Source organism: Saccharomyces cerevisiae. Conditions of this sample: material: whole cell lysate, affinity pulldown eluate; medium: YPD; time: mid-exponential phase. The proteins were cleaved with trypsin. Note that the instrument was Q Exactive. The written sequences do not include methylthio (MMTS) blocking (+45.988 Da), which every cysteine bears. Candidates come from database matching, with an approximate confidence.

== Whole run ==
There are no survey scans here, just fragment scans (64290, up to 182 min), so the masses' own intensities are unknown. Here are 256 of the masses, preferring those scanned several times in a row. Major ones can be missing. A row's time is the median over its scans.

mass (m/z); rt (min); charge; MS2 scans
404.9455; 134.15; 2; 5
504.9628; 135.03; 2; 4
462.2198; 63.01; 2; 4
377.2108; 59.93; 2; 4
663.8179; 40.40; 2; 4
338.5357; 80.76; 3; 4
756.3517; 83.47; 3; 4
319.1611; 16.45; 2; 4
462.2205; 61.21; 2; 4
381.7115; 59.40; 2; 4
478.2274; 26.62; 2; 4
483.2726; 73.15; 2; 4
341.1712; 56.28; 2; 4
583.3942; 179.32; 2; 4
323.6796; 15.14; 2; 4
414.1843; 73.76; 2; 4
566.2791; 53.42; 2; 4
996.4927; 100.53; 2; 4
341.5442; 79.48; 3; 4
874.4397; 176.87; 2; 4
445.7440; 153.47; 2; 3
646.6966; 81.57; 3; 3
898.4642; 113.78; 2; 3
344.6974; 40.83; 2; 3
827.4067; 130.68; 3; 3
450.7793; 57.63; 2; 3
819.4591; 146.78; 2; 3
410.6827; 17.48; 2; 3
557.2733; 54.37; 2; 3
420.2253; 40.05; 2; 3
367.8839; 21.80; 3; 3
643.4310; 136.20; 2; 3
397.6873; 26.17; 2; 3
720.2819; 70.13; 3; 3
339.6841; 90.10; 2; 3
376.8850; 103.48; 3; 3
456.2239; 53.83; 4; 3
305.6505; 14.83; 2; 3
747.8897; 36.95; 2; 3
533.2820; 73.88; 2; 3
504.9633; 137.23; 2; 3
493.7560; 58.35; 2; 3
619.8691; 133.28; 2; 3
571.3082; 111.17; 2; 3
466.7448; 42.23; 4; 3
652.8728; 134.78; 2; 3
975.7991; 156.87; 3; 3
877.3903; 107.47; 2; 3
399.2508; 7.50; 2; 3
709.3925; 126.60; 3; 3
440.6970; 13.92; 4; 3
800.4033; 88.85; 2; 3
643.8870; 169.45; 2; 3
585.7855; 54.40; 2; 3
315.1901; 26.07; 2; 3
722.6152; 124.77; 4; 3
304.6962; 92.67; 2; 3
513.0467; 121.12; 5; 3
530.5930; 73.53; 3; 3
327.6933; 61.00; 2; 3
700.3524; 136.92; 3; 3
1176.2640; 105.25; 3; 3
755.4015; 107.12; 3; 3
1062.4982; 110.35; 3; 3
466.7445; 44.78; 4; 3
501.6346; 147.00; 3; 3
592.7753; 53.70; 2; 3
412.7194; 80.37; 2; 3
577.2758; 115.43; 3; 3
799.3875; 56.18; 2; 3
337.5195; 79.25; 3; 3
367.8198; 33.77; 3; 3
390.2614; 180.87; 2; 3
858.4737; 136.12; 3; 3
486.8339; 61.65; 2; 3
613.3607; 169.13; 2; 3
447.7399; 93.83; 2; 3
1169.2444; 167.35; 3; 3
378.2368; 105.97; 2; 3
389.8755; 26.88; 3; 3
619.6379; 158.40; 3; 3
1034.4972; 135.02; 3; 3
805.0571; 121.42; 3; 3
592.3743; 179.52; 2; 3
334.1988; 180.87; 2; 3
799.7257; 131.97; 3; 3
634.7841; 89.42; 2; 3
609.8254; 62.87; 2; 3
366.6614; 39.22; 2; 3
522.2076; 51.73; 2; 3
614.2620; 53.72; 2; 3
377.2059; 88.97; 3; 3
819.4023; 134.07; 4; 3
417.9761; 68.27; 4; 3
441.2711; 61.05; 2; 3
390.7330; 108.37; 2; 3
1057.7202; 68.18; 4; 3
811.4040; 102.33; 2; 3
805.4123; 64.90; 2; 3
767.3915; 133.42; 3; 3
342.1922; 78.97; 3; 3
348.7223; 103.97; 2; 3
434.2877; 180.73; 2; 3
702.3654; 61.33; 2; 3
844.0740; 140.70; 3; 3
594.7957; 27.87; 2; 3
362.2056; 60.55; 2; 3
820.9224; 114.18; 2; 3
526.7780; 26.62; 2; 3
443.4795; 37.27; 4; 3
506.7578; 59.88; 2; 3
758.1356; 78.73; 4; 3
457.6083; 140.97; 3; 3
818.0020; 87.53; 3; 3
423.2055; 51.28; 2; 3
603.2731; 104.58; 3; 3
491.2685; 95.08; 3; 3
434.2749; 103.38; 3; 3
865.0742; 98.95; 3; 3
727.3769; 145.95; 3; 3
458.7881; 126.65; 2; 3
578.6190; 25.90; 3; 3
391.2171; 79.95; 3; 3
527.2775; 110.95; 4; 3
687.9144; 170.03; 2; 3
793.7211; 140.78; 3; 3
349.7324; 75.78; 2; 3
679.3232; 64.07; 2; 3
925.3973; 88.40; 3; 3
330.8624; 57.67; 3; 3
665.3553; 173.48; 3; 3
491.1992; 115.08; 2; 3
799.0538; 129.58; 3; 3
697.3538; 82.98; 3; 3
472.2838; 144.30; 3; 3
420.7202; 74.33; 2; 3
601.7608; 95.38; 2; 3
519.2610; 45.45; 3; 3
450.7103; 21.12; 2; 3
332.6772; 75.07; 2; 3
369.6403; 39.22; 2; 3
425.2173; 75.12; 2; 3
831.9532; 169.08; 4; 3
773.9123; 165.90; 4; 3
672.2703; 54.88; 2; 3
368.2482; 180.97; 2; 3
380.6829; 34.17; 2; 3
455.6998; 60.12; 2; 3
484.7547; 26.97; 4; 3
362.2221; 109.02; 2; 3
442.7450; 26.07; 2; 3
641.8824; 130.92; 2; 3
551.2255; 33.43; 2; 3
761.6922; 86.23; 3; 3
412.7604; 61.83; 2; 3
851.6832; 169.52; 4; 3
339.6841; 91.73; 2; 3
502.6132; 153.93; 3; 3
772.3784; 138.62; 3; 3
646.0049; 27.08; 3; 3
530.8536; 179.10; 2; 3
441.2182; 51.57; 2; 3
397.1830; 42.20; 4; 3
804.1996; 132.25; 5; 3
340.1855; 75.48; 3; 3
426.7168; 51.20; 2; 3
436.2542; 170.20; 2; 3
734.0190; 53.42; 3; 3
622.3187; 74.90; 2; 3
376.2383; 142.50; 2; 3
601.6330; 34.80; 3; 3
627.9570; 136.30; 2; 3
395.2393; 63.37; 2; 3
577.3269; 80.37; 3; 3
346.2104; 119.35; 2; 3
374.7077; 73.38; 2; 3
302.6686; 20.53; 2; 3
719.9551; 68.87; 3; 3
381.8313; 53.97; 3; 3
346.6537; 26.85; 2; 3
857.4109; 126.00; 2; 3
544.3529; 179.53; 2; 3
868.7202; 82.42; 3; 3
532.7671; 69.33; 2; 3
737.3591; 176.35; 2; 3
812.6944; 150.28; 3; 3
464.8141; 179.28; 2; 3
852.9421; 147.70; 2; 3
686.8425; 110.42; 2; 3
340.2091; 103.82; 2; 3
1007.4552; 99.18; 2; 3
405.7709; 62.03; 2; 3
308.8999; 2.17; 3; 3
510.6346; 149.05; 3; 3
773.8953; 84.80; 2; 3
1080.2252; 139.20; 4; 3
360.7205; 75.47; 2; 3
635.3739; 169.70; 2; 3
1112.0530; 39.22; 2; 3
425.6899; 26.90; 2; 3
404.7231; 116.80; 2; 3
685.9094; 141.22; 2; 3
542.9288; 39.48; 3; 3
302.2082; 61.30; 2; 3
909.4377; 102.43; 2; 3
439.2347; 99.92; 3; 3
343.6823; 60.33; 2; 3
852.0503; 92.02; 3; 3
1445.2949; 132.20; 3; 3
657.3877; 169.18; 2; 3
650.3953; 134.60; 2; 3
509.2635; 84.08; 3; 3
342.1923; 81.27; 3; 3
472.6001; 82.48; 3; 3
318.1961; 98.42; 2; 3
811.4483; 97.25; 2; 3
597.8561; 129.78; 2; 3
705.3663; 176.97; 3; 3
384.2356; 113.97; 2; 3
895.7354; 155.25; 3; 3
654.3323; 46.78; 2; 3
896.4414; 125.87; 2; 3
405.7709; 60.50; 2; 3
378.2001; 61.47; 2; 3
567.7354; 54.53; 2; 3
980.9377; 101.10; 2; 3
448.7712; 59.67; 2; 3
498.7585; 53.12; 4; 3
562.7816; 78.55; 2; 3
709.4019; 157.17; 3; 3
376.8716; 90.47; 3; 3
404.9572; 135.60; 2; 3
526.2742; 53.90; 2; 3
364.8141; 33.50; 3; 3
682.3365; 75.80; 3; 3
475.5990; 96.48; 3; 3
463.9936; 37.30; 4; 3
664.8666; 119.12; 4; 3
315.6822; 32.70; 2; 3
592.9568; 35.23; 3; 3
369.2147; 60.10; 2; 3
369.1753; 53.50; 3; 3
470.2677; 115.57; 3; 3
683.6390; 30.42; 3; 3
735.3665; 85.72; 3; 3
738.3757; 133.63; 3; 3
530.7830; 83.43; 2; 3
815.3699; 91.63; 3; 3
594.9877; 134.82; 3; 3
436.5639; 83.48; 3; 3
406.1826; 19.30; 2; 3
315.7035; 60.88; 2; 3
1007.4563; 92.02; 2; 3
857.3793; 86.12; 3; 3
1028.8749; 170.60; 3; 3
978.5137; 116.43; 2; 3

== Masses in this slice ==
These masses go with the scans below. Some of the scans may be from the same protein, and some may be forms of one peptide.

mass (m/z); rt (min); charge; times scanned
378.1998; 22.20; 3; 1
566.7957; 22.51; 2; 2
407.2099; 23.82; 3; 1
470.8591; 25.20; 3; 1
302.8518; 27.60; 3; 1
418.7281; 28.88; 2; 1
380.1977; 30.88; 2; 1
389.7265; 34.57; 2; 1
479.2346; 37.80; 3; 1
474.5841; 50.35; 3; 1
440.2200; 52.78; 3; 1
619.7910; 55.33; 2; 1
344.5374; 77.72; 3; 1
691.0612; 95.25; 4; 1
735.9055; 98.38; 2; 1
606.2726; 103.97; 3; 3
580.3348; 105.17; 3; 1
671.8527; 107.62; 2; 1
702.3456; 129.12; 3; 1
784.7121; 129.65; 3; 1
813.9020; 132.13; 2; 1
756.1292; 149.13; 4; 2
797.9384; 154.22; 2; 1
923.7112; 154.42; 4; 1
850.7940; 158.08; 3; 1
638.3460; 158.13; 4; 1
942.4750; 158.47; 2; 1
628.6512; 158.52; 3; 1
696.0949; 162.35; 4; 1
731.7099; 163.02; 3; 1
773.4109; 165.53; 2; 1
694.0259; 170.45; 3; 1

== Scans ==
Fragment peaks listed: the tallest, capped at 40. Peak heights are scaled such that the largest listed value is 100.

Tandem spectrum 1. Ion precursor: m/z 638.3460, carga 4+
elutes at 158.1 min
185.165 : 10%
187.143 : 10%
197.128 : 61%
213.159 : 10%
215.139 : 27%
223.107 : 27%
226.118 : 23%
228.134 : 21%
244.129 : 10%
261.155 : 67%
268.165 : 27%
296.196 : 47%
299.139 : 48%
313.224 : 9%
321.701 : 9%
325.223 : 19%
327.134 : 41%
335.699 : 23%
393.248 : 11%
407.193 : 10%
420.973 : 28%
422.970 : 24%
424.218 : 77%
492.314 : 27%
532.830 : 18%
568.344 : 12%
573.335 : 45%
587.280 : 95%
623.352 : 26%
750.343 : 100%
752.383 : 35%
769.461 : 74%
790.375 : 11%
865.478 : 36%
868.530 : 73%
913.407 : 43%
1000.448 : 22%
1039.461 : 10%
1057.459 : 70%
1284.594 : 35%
Likeliest peptide: FTKPVPVVLTALGGLGSYYYYNK (0.99)
From: TMEM14 protein homolog YJR085C (YJR085C, P47131)
Peaks accounted for: 185.165 = int VL-CO | 187.143 = int LT-CO | 197.128 = int PV | 213.159 = int VL | 215.139 = int LT | 228.134 = int LGG | 244.129 = y2-NH3 | 261.155 = y2 | 296.196 = int VPV | 299.139 = int YY-CO | 325.223 = int KPV | 327.134 = int YY | 335.699 = b6++ | 393.248 = int PVPV | 407.193 = y3-NH3 | 424.218 = y3 | 492.314 = int PVPVV | 532.830 = b10-H2O++ | 568.344 = b11-H2O++ | 573.335 = b5 | 587.280 = y4 | 750.343 = y5 | 769.461 = b7 | 868.530 = b8 | 913.407 = y6 | 1000.448 = y7 | 1039.461 = y8-H2O | 1057.459 = y8 | 1284.594 = y11

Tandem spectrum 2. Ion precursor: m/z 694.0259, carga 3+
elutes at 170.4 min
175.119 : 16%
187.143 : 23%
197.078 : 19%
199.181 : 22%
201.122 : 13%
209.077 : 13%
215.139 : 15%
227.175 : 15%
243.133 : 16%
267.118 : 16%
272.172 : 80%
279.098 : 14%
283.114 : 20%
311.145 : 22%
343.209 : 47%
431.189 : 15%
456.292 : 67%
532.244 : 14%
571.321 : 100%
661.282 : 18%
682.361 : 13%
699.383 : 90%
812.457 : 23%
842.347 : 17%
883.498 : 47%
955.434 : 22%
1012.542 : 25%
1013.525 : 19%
Likeliest peptide: YDLYESAILEALQDLAPR (0.99)
From: Protein arginine N-methyltransferase HSL7 (HSL7, P38274)
Peaks accounted for: 175.119 = y1 | 199.181 = int IL-CO | 215.139 = int LE-CO | 227.175 = int IL | 243.133 = int LE | 272.172 = y2 | 279.098 = b2 | 343.209 = y3 | 456.292 = y4 | 571.321 = y5 | 699.383 = y6 | 812.457 = y7 | 842.347 = b7 | 883.498 = y8 | 955.434 = b8 | 1012.542 = y9

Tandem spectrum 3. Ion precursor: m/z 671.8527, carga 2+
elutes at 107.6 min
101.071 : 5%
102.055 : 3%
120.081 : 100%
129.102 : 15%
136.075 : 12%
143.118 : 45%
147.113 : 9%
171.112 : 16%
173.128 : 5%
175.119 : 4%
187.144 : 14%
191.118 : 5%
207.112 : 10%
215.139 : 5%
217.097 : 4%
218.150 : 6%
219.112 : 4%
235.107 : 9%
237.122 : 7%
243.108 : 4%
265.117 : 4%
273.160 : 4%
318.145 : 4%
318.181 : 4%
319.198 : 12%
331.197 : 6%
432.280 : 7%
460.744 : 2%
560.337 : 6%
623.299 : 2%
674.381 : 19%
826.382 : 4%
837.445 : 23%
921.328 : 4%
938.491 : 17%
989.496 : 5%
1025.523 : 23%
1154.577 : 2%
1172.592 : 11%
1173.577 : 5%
Likeliest peptide: GIFSTYNQLTAK (0.99)
From: Endoplasmic reticulum transmembrane protein 1 (YET1, P35723)
Peaks accounted for: 101.071 = imm. Q | 120.081 = imm. F | 129.102 = y1-H2O | 136.075 = imm. Y | 143.118 = a2 | 147.113 = y1 | 171.112 = b2 | 187.144 = int LT-CO | 207.112 = int FS-CO | 215.139 = int LT | 217.097 = int FS-H2O | 218.150 = y2 | 235.107 = int FS | 237.122 = int TY-CO | 243.108 = int NQ | 265.117 = int TY | 318.181 = b3 | 319.198 = y3 | 432.280 = y4 | 460.744 = y8-H2O++ | 560.337 = y5 | 674.381 = y6 | 837.445 = y7 | 938.491 = y8 | 1025.523 = y9 | 1154.577 = y10-H2O | 1172.592 = y10

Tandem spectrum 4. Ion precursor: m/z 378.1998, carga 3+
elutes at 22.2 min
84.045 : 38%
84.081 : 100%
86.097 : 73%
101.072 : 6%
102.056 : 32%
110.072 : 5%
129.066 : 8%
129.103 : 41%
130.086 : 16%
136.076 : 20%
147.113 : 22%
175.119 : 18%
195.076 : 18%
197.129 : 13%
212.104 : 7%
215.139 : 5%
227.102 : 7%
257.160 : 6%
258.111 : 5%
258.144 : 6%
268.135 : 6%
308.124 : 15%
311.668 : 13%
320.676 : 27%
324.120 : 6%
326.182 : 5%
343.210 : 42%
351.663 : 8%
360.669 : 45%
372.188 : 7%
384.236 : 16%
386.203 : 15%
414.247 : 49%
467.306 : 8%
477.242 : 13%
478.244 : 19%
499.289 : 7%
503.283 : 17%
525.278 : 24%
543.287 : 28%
Likeliest peptide: KQELTEEQK (0.95)
From: Plasma membrane iron permease (FTR1, P40088)
Peaks accounted for: 84.045 = imm. E-H2O | 84.081 = imm. K-NH3 | 86.097 = imm. L/I | 101.072 = imm. Q | 102.056 = imm. E | 129.103 = y1-H2O | 130.086 = y1-NH3 | 147.113 = y1 | 257.160 = b2 | 258.144 = y2-NH3 | 386.203 = b3 | 499.289 = b4

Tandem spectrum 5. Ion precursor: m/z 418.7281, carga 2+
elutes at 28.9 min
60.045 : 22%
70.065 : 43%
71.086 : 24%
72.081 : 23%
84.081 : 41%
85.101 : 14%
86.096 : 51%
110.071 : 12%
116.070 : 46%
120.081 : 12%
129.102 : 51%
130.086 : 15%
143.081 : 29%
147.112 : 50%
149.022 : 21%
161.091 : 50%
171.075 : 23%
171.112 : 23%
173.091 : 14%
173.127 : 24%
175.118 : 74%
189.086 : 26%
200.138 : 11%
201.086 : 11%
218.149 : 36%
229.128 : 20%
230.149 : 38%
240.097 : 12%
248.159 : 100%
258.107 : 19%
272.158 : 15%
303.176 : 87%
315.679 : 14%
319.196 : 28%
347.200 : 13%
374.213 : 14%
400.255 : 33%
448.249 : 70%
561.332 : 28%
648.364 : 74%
Likeliest peptide: STSITTAR (0.99)
From: DNA polymerase epsilon catalytic subunit A (POL2, P21951)
Peaks accounted for: 60.045 = a1 | 86.096 = imm. L/I | 161.091 = a2 | 171.075 = b2-H2O | 175.118 = y1 | 189.086 = b2 | 229.128 = y2-NH3 | 258.107 = b3-H2O | 315.679 = y6-H2O++ | 347.200 = y3 | 448.249 = y4 | 561.332 = y5 | 648.364 = y6

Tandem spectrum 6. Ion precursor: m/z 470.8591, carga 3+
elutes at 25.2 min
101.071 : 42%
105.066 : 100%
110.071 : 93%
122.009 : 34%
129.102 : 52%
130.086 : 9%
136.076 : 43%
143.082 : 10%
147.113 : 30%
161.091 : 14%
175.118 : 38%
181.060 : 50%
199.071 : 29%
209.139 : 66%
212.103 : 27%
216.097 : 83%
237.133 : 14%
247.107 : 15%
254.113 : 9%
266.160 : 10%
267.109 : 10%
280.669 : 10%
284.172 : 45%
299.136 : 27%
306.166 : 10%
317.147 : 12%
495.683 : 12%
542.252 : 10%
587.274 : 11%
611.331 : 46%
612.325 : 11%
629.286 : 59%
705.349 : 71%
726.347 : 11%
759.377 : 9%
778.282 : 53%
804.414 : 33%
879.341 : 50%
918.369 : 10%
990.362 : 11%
Likeliest peptide: SQTSQTCSEEHK (0.99)
From: Guanosine-diphosphatase (GDA1, P32621)
Peaks accounted for: 101.071 = imm. Q | 110.071 = imm. H | 129.102 = y1-H2O | 130.086 = y1-NH3 | 147.113 = y1 | 199.071 = b2-NH3 | 216.097 = b2 | 266.160 = y2-H2O | 267.109 = int EH | 284.172 = y2 | 299.136 = b3-H2O | 317.147 = b3 | 495.683 = y8-NH3++ | 542.252 = y4 | 629.286 = y5 | 778.282 = y6 | 879.341 = y7 | 990.362 = y8-NH3

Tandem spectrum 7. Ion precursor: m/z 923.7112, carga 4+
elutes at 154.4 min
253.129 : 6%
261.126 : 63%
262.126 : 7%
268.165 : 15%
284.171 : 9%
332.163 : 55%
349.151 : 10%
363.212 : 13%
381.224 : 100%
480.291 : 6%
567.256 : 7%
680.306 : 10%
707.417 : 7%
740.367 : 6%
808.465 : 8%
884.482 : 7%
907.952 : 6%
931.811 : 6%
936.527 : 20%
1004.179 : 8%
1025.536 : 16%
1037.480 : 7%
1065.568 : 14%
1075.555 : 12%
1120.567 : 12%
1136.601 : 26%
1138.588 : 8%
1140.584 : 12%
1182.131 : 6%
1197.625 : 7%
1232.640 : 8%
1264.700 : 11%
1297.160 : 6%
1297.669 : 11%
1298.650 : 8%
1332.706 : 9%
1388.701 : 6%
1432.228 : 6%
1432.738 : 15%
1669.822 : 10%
Likeliest peptide: no reliable match

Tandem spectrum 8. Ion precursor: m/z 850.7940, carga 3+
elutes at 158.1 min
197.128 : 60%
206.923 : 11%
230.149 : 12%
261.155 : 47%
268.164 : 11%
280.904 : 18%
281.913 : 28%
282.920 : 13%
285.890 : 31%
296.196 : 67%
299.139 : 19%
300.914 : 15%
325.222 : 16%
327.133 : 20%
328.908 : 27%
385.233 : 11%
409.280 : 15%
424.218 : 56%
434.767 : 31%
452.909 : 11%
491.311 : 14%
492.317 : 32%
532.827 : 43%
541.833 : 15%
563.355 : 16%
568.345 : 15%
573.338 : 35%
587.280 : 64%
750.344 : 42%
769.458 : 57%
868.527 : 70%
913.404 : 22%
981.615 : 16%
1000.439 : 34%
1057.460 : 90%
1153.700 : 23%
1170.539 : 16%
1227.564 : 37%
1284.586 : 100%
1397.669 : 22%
The same neutral mass as scan 1, at another charge and at about the same time. The peaks in common include scan 1's y2, y3, y4, y5, y6, y7, y8 and y11.
Likeliest peptide: FTKPVPVVLTALGGLGSYYYYNK (0.99)
From: TMEM14 protein homolog YJR085C (YJR085C, P47131)
Peaks accounted for: 197.128 = int PV | 230.149 = int TK | 261.155 = y2 | 296.196 = int VPV | 299.139 = int YY-CO | 325.222 = int KPV | 327.133 = int YY | 385.233 = b7++ | 409.280 = int PVVL | 424.218 = y3 | 434.767 = b8++ | 491.311 = b9++ | 492.317 = int PVPVV | 532.827 = b10-H2O++ | 541.833 = b10++ | 568.345 = b11-H2O++ | 573.338 = b5 | 587.280 = y4 | 750.344 = y5 | 769.458 = b7 | 868.527 = b8 | 913.404 = y6 | 981.615 = b9 | 1000.439 = y7 | 1057.460 = y8 | 1153.700 = b11 | 1170.539 = y9 | 1227.564 = y10 | 1284.586 = y11 | 1397.669 = y12

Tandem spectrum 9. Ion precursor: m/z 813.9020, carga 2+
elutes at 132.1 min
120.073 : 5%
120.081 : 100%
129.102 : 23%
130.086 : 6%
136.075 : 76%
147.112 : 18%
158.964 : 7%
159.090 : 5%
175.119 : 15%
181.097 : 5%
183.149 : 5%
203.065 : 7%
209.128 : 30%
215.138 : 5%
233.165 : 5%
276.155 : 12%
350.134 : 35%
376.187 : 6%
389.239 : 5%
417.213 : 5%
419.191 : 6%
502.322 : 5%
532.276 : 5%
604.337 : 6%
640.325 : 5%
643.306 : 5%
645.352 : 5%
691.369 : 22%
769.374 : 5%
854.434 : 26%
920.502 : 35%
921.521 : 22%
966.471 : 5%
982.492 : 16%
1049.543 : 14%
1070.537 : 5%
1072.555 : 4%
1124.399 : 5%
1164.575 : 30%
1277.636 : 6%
Likeliest peptide: SDFLDEPSAYLIEK (0.99)
From: Pheromone-regulated membrane protein 9 (PRM9, P39551)
Peaks accounted for: 120.081 = imm. F | 129.102 = y1-H2O | 130.086 = y1-NH3 | 136.075 = imm. Y | 147.112 = y1 | 203.065 = b2 | 276.155 = y2 | 350.134 = b3 | 376.187 = int DFL | 389.239 = y3 | 419.191 = int PSAY | 502.322 = y4 | 532.276 = int PSAYL | 920.502 = y8 | 1049.543 = y9 | 1164.575 = y10

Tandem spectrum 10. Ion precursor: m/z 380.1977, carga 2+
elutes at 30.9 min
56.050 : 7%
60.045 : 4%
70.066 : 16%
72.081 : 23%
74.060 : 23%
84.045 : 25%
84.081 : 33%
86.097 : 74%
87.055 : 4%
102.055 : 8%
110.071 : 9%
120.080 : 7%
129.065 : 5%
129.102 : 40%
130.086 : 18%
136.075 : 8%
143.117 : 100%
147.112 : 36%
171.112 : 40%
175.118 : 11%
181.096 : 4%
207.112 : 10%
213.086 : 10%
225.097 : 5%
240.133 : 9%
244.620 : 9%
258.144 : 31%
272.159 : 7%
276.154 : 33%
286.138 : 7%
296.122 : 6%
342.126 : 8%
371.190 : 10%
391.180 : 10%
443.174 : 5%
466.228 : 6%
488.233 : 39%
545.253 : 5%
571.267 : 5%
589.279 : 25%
Likeliest peptide: GLTPDEK (0.99)
From: Protein translocation protein SEC63 (SEC63, P14906)
Peaks accounted for: 70.066 = imm. P | 74.060 = imm. T | 84.045 = imm. E-H2O | 84.081 = imm. K-NH3 | 86.097 = imm. L/I | 102.055 = imm. E | 129.102 = y1-H2O | 130.086 = y1-NH3 | 143.117 = a2 | 147.112 = y1 | 171.112 = b2 | 213.086 = int PD | 244.620 = y4++ | 258.144 = y2-H2O | 272.159 = b3 | 276.154 = y2 | 286.138 = y5-H2O++ | 342.126 = int PDE | 371.190 = p-H2O++ | 391.180 = y3 | 443.174 = int TPDE | 466.228 = b5-H2O | 488.233 = y4 | 571.267 = y5-H2O | 589.279 = y5

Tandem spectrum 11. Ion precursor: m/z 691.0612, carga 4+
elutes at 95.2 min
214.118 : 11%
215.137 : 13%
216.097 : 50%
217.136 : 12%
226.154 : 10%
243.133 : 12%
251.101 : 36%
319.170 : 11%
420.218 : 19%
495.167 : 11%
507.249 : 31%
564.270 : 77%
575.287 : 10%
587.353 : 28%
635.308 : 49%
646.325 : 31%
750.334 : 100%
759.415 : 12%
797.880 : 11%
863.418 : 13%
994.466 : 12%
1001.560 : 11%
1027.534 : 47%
Likeliest peptide: SQTSQTCSEEHKYVIMIDAGSTGSR (0.90)
From: Guanosine-diphosphatase (GDA1, P32621)
Peaks accounted for: 216.097 = b2 | 319.170 = y3 | 420.218 = y4 | 507.249 = y5 | 564.270 = y6 | 635.308 = y7 | 750.334 = y8 | 863.418 = y9 | 994.466 = y10

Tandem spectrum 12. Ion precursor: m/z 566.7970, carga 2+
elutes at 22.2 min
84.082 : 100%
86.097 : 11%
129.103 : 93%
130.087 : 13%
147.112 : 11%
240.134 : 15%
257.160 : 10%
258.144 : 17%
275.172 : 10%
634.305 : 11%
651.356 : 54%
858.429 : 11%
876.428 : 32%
Likeliest peptide: KQELTEEQK (0.99)
From: Plasma membrane iron permease (FTR1, P40088)
Peaks accounted for: 84.082 = imm. K-NH3 | 86.097 = imm. L/I | 129.103 = y1-H2O | 130.087 = y1-NH3 | 147.112 = y1 | 240.134 = b2-NH3 | 257.160 = b2 | 258.144 = y2-NH3 | 275.172 = y2 | 634.305 = y5 | 858.429 = b7 | 876.428 = y7

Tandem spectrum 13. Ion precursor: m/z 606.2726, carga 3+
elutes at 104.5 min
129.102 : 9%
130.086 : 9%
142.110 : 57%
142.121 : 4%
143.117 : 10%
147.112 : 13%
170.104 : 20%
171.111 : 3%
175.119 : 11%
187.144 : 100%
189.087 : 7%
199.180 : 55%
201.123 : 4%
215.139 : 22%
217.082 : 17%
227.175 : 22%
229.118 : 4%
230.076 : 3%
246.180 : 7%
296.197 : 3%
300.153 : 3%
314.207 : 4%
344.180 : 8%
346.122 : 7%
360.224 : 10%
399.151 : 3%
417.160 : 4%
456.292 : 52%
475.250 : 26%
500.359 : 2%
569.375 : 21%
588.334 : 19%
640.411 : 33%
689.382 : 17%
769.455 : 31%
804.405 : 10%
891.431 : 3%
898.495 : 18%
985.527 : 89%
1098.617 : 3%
Likeliest peptide: unidentified

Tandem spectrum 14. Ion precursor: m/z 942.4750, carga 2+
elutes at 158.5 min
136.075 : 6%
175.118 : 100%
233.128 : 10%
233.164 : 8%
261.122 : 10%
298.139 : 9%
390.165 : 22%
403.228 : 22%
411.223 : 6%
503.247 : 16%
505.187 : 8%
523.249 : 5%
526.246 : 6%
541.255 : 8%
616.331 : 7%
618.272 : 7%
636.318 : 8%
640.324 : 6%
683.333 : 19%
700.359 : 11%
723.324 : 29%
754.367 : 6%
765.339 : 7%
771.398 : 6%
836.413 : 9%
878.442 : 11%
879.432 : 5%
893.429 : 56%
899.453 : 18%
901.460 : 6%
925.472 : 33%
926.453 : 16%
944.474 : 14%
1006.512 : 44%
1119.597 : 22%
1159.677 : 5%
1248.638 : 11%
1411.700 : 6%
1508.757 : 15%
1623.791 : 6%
Likeliest peptide: LFDPYEILGISTSASDR (0.99)
From: Protein translocation protein SEC63 (SEC63, P14906)
Peaks accounted for: 136.075 = imm. Y | 175.118 = y1 | 233.128 = int PY-CO | 233.164 = a2 | 261.122 = int PY | 390.165 = int PYE | 503.247 = int PYEI | 616.331 = int PYEIL | 723.324 = y7 | 765.339 = b6 | 836.413 = y8 | 893.429 = y9 | 1006.512 = y10 | 1119.597 = y11 | 1248.638 = b11 | 1411.700 = y13 | 1508.757 = y14 | 1623.791 = y15

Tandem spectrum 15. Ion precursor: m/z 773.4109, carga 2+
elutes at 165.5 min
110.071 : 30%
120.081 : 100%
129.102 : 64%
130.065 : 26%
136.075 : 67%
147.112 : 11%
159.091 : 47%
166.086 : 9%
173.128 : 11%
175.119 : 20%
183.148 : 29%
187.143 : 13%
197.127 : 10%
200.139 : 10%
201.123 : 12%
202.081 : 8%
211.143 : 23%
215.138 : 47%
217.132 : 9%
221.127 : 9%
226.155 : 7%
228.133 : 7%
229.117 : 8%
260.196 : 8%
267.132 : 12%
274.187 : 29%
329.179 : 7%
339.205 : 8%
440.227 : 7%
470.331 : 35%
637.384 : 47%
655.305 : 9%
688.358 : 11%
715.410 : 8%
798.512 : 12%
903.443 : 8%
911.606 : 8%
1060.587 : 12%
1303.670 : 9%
Likeliest peptide: EIGWCLGASLPLLK (0.99)
From: Guanosine-diphosphatase (GDA1, P32621)
Peaks accounted for: 129.102 = y1-H2O | 147.112 = y1 | 159.091 = imm. W | 215.138 = a2 | 260.196 = y2 | 329.179 = int LGAS | 470.331 = y4 | 798.512 = y8 | 911.606 = y9 | 1060.587 = y10 | 1303.670 = y12

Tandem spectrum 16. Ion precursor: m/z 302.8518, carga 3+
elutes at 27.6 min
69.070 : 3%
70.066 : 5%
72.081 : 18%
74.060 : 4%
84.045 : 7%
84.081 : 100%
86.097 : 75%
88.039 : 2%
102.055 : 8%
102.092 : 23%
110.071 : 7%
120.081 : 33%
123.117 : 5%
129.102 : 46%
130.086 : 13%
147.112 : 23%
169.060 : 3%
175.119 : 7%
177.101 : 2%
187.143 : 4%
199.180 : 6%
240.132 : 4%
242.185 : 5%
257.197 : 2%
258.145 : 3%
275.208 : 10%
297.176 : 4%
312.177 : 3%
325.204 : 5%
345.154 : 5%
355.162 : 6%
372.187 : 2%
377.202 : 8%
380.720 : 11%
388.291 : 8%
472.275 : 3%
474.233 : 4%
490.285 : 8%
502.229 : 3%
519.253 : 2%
Likeliest peptide: KEGGFLKK (0.99)
From: Protein ZEO1 (ZEO1, Q08245)
Peaks accounted for: 74.060 = y1++ | 84.045 = imm. E-H2O | 84.081 = imm. K-NH3 | 86.097 = imm. L/I | 102.055 = imm. E | 120.081 = imm. F | 129.102 = y1-H2O | 130.086 = y1-NH3 | 147.112 = y1 | 240.132 = b2-H2O | 242.185 = int LK | 257.197 = y2-H2O | 258.145 = b2 | 275.208 = y2 | 297.176 = p-NH3+++ | 325.204 = y6++ | 355.162 = b4-NH3 | 372.187 = b4 | 380.720 = b7++ | 388.291 = y3 | 502.229 = b5-NH3 | 519.253 = b5

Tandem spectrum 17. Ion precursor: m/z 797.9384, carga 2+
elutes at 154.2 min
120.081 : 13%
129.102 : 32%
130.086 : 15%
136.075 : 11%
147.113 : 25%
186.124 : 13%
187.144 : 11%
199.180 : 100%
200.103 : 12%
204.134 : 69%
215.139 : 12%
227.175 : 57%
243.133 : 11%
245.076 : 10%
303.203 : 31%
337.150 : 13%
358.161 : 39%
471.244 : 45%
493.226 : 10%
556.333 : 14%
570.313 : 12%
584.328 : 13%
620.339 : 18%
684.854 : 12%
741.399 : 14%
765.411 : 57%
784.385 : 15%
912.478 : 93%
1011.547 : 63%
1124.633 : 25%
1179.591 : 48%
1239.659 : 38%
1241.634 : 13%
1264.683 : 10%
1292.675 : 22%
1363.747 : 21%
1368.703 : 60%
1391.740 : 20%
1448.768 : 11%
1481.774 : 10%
Likeliest peptide: LLEKDLEFFELAK (0.85); LLEDKLEFFELAK (0.05)
The peaks leave doubt about the order of one residue pair.
From: Protein N-terminal and lysine N-methyltransferase EFM7 (NNT1, Q05874)
Peaks accounted for (first sequence): 120.081 = imm. F | 129.102 = y1-H2O | 130.086 = y1-NH3 | 147.113 = y1 | 199.180 = a2 | 227.175 = b2 | 358.161 = int DLE | 620.339 = y10++ | 684.854 = y11++ | 741.399 = y12++ | 1239.659 = y10 | 1368.703 = y11 | 1448.768 = b12 | 1481.774 = y12

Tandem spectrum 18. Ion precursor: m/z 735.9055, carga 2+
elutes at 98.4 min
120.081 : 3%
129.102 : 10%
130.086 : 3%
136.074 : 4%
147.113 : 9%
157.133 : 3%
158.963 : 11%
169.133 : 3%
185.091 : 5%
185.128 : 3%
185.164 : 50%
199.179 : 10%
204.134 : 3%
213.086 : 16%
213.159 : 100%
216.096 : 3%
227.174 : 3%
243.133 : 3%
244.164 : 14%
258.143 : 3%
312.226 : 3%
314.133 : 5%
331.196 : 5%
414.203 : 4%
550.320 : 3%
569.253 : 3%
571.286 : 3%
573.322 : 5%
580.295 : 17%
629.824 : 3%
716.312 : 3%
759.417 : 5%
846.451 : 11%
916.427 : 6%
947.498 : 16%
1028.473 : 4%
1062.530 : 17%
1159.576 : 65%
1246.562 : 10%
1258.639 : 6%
Likeliest peptide: LVVPDTSSVELSPK (0.99)
From: Mitochondrial Rho GTPase 1 (GEM1, P39722)
Peaks accounted for: 129.102 = y1-H2O | 130.086 = y1-NH3 | 147.113 = y1 | 185.091 = int SP | 185.164 = a2 | 213.086 = int PD | 213.159 = b2 | 243.133 = int EL | 244.164 = y2 | 312.226 = b3 | 314.133 = int PDT | 331.196 = y3 | 571.286 = y11-H2O++ | 573.322 = y5 | 580.295 = y11++ | 629.824 = y12++ | 759.417 = y7 | 846.451 = y8 | 947.498 = y9 | 1062.530 = y10 | 1159.576 = y11 | 1258.639 = y12

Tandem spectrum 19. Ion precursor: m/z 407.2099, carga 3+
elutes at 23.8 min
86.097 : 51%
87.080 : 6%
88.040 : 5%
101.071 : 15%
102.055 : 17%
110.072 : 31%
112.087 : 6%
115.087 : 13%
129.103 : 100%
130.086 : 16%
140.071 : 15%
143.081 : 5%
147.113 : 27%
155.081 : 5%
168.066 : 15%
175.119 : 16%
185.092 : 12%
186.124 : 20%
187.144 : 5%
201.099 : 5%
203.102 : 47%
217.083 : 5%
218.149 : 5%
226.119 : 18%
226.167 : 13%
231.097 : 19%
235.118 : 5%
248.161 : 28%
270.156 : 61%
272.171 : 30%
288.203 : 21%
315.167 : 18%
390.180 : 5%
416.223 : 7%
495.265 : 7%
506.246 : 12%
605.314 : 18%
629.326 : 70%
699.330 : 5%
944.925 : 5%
Likeliest peptide: TEAANKVEETK (0.99)
From: Protein ZEO1 (ZEO1, Q08245)
Peaks accounted for: 102.055 = imm. E | 129.103 = y1-H2O | 130.086 = y1-NH3 | 147.113 = y1 | 203.102 = a2 | 231.097 = b2 | 248.161 = y2 | 495.265 = y9++ | 506.246 = y4 | 605.314 = y5

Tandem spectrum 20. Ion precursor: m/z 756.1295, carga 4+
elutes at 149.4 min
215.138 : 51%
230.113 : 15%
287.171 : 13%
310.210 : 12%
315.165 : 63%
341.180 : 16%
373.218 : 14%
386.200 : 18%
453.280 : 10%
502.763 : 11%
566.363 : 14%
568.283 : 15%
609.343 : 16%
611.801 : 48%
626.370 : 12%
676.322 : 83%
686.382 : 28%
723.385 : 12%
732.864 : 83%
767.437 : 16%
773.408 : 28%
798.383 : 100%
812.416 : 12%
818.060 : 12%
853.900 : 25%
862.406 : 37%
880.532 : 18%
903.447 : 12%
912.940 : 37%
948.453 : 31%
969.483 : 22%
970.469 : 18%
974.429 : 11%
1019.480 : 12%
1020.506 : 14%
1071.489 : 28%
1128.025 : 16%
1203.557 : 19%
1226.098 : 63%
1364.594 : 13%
Likeliest peptide: no reliable match

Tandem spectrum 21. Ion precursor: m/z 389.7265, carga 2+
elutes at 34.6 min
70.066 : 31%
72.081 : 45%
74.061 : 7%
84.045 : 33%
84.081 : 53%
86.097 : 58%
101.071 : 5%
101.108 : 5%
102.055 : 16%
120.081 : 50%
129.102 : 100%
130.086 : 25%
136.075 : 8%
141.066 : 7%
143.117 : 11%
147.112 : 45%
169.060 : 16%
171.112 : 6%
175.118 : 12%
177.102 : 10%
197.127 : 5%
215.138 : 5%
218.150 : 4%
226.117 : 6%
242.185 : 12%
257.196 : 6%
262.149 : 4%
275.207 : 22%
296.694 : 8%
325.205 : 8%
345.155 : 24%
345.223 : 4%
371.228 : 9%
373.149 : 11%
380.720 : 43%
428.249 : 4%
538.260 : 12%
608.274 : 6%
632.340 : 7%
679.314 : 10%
Relative to scan 16, this peptide measures about 128.10 Da lighter. Recurring here: scan 16's y1, y2 and y6++.
Likeliest peptide: EGGFLKK (0.95)
From: Protein ZEO1 (ZEO1, Q08245)
Peaks accounted for: 84.045 = imm. E-H2O | 84.081 = imm. K-NH3 | 86.097 = imm. L/I | 101.108 = imm. K | 102.055 = a1 | 120.081 = imm. F | 129.102 = y1-H2O | 130.086 = y1-NH3 | 147.112 = y1 | 169.060 = b2-H2O | 242.185 = int LK | 257.196 = y2-H2O | 275.207 = y2 | 296.694 = y5++ | 325.205 = y6++ | 373.149 = b4-H2O | 380.720 = p-H2O++ | 632.340 = b6

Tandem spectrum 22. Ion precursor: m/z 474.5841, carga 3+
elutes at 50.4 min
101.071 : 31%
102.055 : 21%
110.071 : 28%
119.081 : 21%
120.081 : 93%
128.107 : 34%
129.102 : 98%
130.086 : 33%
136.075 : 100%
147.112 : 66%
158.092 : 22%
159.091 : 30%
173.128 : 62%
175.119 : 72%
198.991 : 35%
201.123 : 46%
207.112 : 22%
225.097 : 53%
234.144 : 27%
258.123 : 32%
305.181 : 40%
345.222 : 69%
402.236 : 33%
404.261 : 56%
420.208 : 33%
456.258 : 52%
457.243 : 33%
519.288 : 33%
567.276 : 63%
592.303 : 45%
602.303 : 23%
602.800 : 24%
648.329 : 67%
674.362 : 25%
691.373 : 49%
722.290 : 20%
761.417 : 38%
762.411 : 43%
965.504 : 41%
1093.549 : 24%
Likeliest peptide: VTQQGFIEDTRK (0.99)
From: DNA polymerase epsilon catalytic subunit A (POL2, P21951)
Peaks accounted for: 101.071 = imm. Q | 102.055 = imm. E | 120.081 = imm. F | 129.102 = y1-H2O | 130.086 = y1-NH3 | 147.112 = y1 | 173.128 = a2 | 201.123 = b2 | 404.261 = y3 | 457.243 = b4 | 519.288 = y4 | 602.303 = y10-H2O++ | 602.800 = y10-NH3++ | 648.329 = y5 | 761.417 = y6 | 965.504 = y8

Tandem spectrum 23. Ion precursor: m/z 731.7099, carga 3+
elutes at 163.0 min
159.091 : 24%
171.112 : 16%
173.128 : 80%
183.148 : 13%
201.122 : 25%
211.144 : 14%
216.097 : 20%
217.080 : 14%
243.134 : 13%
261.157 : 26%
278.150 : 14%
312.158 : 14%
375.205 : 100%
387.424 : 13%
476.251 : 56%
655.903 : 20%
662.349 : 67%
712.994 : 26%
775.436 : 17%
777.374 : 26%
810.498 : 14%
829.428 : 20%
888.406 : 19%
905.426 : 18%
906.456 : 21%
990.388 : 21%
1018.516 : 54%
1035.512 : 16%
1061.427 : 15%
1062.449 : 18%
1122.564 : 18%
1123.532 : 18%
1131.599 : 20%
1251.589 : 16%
Likeliest peptide: TVLTDAEVIESEMISVTPMK (0.90)
From: Probable tubulin--tyrosine ligase PBY1 (PBY1, P38254)
Peaks accounted for: 173.128 = a2 | 201.122 = b2 | 217.080 = int TD | 243.134 = int IE | 278.150 = y2 | 375.205 = y3 | 476.251 = y4 | 662.349 = y6 | 775.436 = y7 | 829.428 = b8 | 1035.512 = y9 | 1122.564 = y10 | 1251.589 = y11

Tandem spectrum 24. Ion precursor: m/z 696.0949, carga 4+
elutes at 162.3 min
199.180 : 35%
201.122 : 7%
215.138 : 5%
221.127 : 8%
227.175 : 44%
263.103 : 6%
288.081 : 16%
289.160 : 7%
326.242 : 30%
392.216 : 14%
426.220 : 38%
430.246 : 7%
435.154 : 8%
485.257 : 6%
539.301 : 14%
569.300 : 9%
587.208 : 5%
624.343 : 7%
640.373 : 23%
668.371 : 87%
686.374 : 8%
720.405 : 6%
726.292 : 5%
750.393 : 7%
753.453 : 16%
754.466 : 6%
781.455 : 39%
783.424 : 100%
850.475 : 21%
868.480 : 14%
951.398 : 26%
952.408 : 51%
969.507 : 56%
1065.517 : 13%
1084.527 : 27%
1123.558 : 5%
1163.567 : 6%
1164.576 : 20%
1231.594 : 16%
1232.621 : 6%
Likeliest peptide: DVRPTVISTFNGDFFDWPFIHNR as its M+1 isotope (0.85); DVRPTVISTFN[Deamidated]GDFFDWPFIHNR (0.10)
Either deamidation, or the instrument picked a heavier isotope.
From: DNA polymerase epsilon catalytic subunit A (POL2, P21951)
Peaks accounted for (first sequence): 201.122 = int TV | 263.103 = int DF | 289.160 = y2 | 392.216 = y6++ | 426.220 = y3 | 485.257 = y7++ | 539.301 = y4 | 569.300 = b5 | 640.373 = a6 | 668.371 = b6 | 686.374 = y5 | 781.455 = b7 | 783.424 = y6 | 850.475 = b8-H2O | 868.480 = b8 | 969.507 = y7 | 1084.527 = y8 | 1231.594 = y9

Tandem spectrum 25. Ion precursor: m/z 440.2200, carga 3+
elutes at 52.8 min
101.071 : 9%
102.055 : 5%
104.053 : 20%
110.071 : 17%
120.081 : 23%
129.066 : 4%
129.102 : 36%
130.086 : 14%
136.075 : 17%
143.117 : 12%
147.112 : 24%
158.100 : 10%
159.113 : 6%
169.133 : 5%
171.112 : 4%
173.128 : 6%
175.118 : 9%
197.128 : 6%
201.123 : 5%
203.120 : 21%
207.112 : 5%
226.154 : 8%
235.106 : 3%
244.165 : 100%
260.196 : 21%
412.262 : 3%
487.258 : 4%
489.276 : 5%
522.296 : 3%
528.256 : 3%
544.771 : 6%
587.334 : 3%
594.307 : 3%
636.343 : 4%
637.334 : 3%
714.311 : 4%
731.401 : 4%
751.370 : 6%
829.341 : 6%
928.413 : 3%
Likeliest peptide: MVDGEHKFDLK (0.99)
From: Guanosine-diphosphatase (GDA1, P32621)
Peaks accounted for: 102.055 = imm. E | 104.053 = imm. M | 110.071 = imm. H | 120.081 = imm. F | 129.102 = y1-H2O | 130.086 = y1-NH3 | 147.112 = y1 | 203.120 = a2 | 260.196 = y2 | 487.258 = y8++ | 522.296 = y4 | 528.256 = int HKFD | 544.771 = y9++ | 594.307 = y10++

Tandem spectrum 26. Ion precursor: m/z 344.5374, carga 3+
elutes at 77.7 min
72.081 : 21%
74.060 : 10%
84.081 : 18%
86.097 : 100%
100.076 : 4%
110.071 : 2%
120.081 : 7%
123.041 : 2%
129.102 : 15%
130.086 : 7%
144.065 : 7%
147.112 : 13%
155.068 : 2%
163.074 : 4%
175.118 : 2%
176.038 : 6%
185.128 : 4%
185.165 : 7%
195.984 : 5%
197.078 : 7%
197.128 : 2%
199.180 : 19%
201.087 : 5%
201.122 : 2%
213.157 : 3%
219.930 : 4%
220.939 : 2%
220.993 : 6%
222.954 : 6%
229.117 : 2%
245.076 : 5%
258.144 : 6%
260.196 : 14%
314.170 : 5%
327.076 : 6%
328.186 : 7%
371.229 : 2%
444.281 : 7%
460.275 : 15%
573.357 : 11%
Likeliest peptide: VLDELTLTK (0.75)
From: Keratin, type I cytoskeletal 10 (KRT10, P13645, Homo sapiens) (or a close relative), a common contaminant, if the peptide is right
Peaks accounted for: 72.081 = imm. V | 74.060 = y1++ | 84.081 = imm. K-NH3 | 86.097 = imm. L/I | 129.102 = y1-H2O | 130.086 = y1-NH3 | 147.112 = y1 | 185.165 = a2 | 201.122 = int LD-CO | 213.157 = b2 | 229.117 = int LD | 245.076 = int DE | 328.186 = b3 | 444.281 = y4-H2O

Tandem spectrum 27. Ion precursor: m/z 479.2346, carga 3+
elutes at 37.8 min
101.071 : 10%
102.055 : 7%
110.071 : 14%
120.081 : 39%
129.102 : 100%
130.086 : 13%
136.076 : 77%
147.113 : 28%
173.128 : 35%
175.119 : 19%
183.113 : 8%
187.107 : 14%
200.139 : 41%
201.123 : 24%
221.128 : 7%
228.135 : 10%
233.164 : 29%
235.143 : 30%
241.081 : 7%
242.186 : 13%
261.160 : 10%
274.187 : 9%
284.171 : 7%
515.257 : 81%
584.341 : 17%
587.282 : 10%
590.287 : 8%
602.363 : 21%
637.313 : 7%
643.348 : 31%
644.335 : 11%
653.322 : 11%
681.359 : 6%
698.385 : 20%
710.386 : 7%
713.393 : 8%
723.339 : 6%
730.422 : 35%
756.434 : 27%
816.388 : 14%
Likeliest peptide: YVNDKYSQQYK (0.90)
From: Ypt/Rab-type GTPase YPT7 (YPT7, P32939)
Peaks accounted for: 101.071 = imm. Q | 129.102 = y1-H2O | 130.086 = y1-NH3 | 136.076 = imm. Y | 147.113 = y1 | 235.143 = a2 | 587.282 = y9++ | 653.322 = y5 | 816.388 = y6

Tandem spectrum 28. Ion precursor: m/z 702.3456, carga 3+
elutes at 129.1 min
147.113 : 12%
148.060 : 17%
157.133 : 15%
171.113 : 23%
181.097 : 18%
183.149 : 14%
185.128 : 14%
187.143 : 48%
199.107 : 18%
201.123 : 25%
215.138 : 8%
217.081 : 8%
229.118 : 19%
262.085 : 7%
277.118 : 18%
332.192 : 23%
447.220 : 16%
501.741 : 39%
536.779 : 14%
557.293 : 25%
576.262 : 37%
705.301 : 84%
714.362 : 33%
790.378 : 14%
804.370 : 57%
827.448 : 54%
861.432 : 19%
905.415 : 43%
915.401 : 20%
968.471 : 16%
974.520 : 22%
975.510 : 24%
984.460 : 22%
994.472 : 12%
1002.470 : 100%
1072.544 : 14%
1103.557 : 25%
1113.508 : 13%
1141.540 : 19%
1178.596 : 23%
Likeliest peptide: IKDIEDLFEPTVEEDNAK (0.99)
From: DNA polymerase epsilon catalytic subunit A (POL2, P21951)
Peaks accounted for: 147.113 = y1 | 171.113 = int PT-CO | 181.097 = int PT-H2O | 199.107 = int PT | 201.123 = y2-NH3 | 229.118 = int DI | 277.118 = int FE | 332.192 = y3 | 447.220 = y4 | 501.741 = y9++ | 576.262 = y5 | 705.301 = y6 | 714.362 = b6 | 804.370 = y7 | 827.448 = b7 | 905.415 = y8 | 974.520 = b8 | 984.460 = y9-H2O | 1002.470 = y9 | 1103.557 = b9 | 1113.508 = y10-H2O

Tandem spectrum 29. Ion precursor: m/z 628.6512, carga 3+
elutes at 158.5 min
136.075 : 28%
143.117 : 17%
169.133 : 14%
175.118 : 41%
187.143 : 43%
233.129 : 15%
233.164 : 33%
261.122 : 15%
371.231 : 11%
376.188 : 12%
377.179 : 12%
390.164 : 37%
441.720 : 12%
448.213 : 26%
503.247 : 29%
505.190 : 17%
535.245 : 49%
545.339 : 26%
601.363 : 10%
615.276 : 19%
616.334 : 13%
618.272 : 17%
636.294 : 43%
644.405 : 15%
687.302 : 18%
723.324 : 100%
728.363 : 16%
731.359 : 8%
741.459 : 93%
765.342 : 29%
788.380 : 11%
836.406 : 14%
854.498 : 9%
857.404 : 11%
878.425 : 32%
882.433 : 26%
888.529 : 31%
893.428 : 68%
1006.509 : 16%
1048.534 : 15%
Same neutral mass as scan 14, at another charge and at about the same time. Recurring here: scan 14's b6, y1, y7, y8, y9 and y10.
Likeliest peptide: LFDPYEILGISTSASDR (0.99)
From: Protein translocation protein SEC63 (SEC63, P14906)
Peaks accounted for: 136.075 = imm. Y | 175.118 = y1 | 233.129 = int PY-CO | 233.164 = a2 | 261.122 = int PY | 376.188 = b3 | 377.179 = y3 | 390.164 = int PYE | 448.213 = y4 | 503.247 = int PYEI | 505.190 = int DPYE | 535.245 = y5 | 616.334 = int PYEIL | 636.294 = b5 | 723.324 = y7 | 765.342 = b6 | 836.406 = y8 | 878.425 = b7 | 893.428 = y9 | 1006.509 = y10 | 1048.534 = b9

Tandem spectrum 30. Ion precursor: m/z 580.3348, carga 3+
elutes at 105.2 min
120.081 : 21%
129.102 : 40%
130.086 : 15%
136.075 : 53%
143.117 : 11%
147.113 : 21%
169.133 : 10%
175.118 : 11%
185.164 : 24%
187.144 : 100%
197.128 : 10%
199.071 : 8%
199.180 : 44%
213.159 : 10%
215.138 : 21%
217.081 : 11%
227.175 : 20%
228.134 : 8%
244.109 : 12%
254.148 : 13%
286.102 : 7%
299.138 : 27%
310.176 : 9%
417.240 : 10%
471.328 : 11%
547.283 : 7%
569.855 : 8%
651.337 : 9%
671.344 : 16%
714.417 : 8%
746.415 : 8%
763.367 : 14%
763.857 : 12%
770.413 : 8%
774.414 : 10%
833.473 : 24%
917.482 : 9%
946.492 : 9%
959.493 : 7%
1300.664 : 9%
Likeliest peptide: LIIVGGLNNMDQPVKK (0.90)
From: Negative regulator of sporulation MDS3 (MDS3, P53094)
Peaks accounted for: 129.102 = y1-H2O | 130.086 = y1-NH3 | 147.113 = y1 | 199.180 = a2 | 227.175 = b2 | 471.328 = y4 | 714.417 = y6 | 959.493 = y8 | 1300.664 = y12

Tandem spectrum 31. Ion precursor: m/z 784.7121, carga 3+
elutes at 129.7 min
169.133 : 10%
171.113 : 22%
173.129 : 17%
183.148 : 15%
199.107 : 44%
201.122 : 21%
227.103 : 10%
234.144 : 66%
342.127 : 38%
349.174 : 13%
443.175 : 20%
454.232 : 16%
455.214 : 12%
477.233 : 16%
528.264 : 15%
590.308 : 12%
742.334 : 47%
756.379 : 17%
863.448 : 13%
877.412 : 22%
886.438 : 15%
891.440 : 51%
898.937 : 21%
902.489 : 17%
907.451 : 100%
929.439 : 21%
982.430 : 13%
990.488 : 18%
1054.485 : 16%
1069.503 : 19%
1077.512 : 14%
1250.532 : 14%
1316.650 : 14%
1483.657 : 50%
Likeliest peptide: TPEDISILPVNDEPGYLQDSK plus a sodium ion in place of a proton (+21.982 Da), site not determined (0.90)
From: Guanosine-diphosphatase (GDA1, P32621)
Peaks accounted for: 171.113 = a2 | 173.129 = int IS-CO | 199.107 = b2 | 201.122 = int IS | 227.103 = int PE | 234.144 = y2 | 342.127 = int PED | 349.174 = y3 | 443.175 = b4 | 454.232 = y8++ | 455.214 = int PEDI | 477.233 = y4 | 590.308 = y5 | 742.334 = y13++ | 756.379 = b7 | 898.937 = y16++ | 907.451 = y8 | 1077.512 = y19++ | 1316.650 = b12 | 1483.657 = y13

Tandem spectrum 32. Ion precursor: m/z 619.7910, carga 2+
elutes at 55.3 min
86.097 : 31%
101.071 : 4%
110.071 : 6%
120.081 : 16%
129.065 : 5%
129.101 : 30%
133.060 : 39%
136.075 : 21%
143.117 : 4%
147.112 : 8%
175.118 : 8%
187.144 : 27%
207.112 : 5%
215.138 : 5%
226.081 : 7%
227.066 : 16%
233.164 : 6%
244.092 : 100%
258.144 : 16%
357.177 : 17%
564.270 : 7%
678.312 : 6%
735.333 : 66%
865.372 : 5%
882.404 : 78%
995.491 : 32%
Likeliest peptide: DQLFGNTNSSR (0.99)
From: DNA polymerase epsilon catalytic subunit A (POL2, P21951)
Peaks accounted for: 86.097 = imm. L/I | 101.071 = imm. Q | 120.081 = imm. F | 175.118 = y1 | 226.081 = b2-H2O | 227.066 = b2-NH3 | 244.092 = b2 | 357.177 = b3 | 564.270 = y5 | 678.312 = y6 | 735.333 = y7 | 865.372 = y8-NH3 | 882.404 = y8 | 995.491 = y9

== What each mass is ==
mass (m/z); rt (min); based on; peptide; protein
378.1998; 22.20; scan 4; KQELTEEQK; FTR1
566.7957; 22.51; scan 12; KQELTEEQK; FTR1
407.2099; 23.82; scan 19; TEAANKVEETK; ZEO1
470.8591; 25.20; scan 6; SQTSQTCSEEHK; GDA1
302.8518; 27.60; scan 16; KEGGFLKK; ZEO1
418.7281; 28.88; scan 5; STSITTAR; POL2
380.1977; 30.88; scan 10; GLTPDEK; SEC63
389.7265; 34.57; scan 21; EGGFLKK; ZEO1
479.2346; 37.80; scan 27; YVNDKYSQQYK; YPT7
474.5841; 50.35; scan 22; VTQQGFIEDTRK; POL2
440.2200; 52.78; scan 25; MVDGEHKFDLK; GDA1
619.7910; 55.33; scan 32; DQLFGNTNSSR; POL2
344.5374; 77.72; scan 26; VLDELTLTK (uncertain); KRT10 of Homo sapiens (or a close relative), a contaminant, if the peptide is right
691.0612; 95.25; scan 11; SQTSQTCSEEHKYVIMIDAGSTGSR; GDA1
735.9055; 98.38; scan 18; LVVPDTSSVELSPK; GEM1
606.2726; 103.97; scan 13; unknown; -
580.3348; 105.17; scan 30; LIIVGGLNNMDQPVKK; MDS3
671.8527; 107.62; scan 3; GIFSTYNQLTAK; YET1
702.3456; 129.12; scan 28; IKDIEDLFEPTVEEDNAK; POL2
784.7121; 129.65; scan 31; TPEDISILPVNDEPGYLQDSK, carrying a sodium ion in place of a proton (+21.982 Da) at an undetermined site; GDA1
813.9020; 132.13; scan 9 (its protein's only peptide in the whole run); SDFLDEPSAYLIEK; PRM9 (rests on one peptide)
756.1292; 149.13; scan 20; unknown; -
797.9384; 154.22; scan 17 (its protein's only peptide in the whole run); LLEKDLEFFELAK; NNT1 (rests on one peptide)
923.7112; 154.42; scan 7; unknown; -
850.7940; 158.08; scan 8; FTKPVPVVLTALGGLGSYYYYNK; YJR085C
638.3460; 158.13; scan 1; FTKPVPVVLTALGGLGSYYYYNK; YJR085C
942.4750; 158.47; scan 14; LFDPYEILGISTSASDR; SEC63
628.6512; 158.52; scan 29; LFDPYEILGISTSASDR; SEC63
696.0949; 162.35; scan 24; DVRPTVISTFNGDFFDWPFIHNR as its M+1 isotope; POL2
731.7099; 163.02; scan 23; TVLTDAEVIESEMISVTPMK; PBY1
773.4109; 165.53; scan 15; EIGWCLGASLPLLK; GDA1
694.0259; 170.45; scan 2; YDLYESAILEALQDLAPR; HSL7

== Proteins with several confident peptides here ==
- Scans 5, 22, 24, 28 and 32: 5 peptides of DNA polymerase epsilon catalytic subunit A (POL2, P21951). These scans cover residues 267-278, 368-390, 1064-1071, 1212-1229 and 1291-1301 of its 2222 residues.
- Scans 6, 11, 15, 25 and 31: 5 peptides of Guanosine-diphosphatase (GDA1, P32621). These scans cover residues 47-67, 81-105, 265-275 and 494-507 of its 518 residues.
- Scans 10, 14 and 29: 2 peptides of Protein translocation protein SEC63 (SEC63, P14906). These scans cover residues 123-139 and 160-166 of its 663 residues.
- Scans 16, 19 and 21: 3 peptides of Protein ZEO1 (ZEO1, Q08245). These scans cover residues 71-81 and 96-103 of its 113 residues.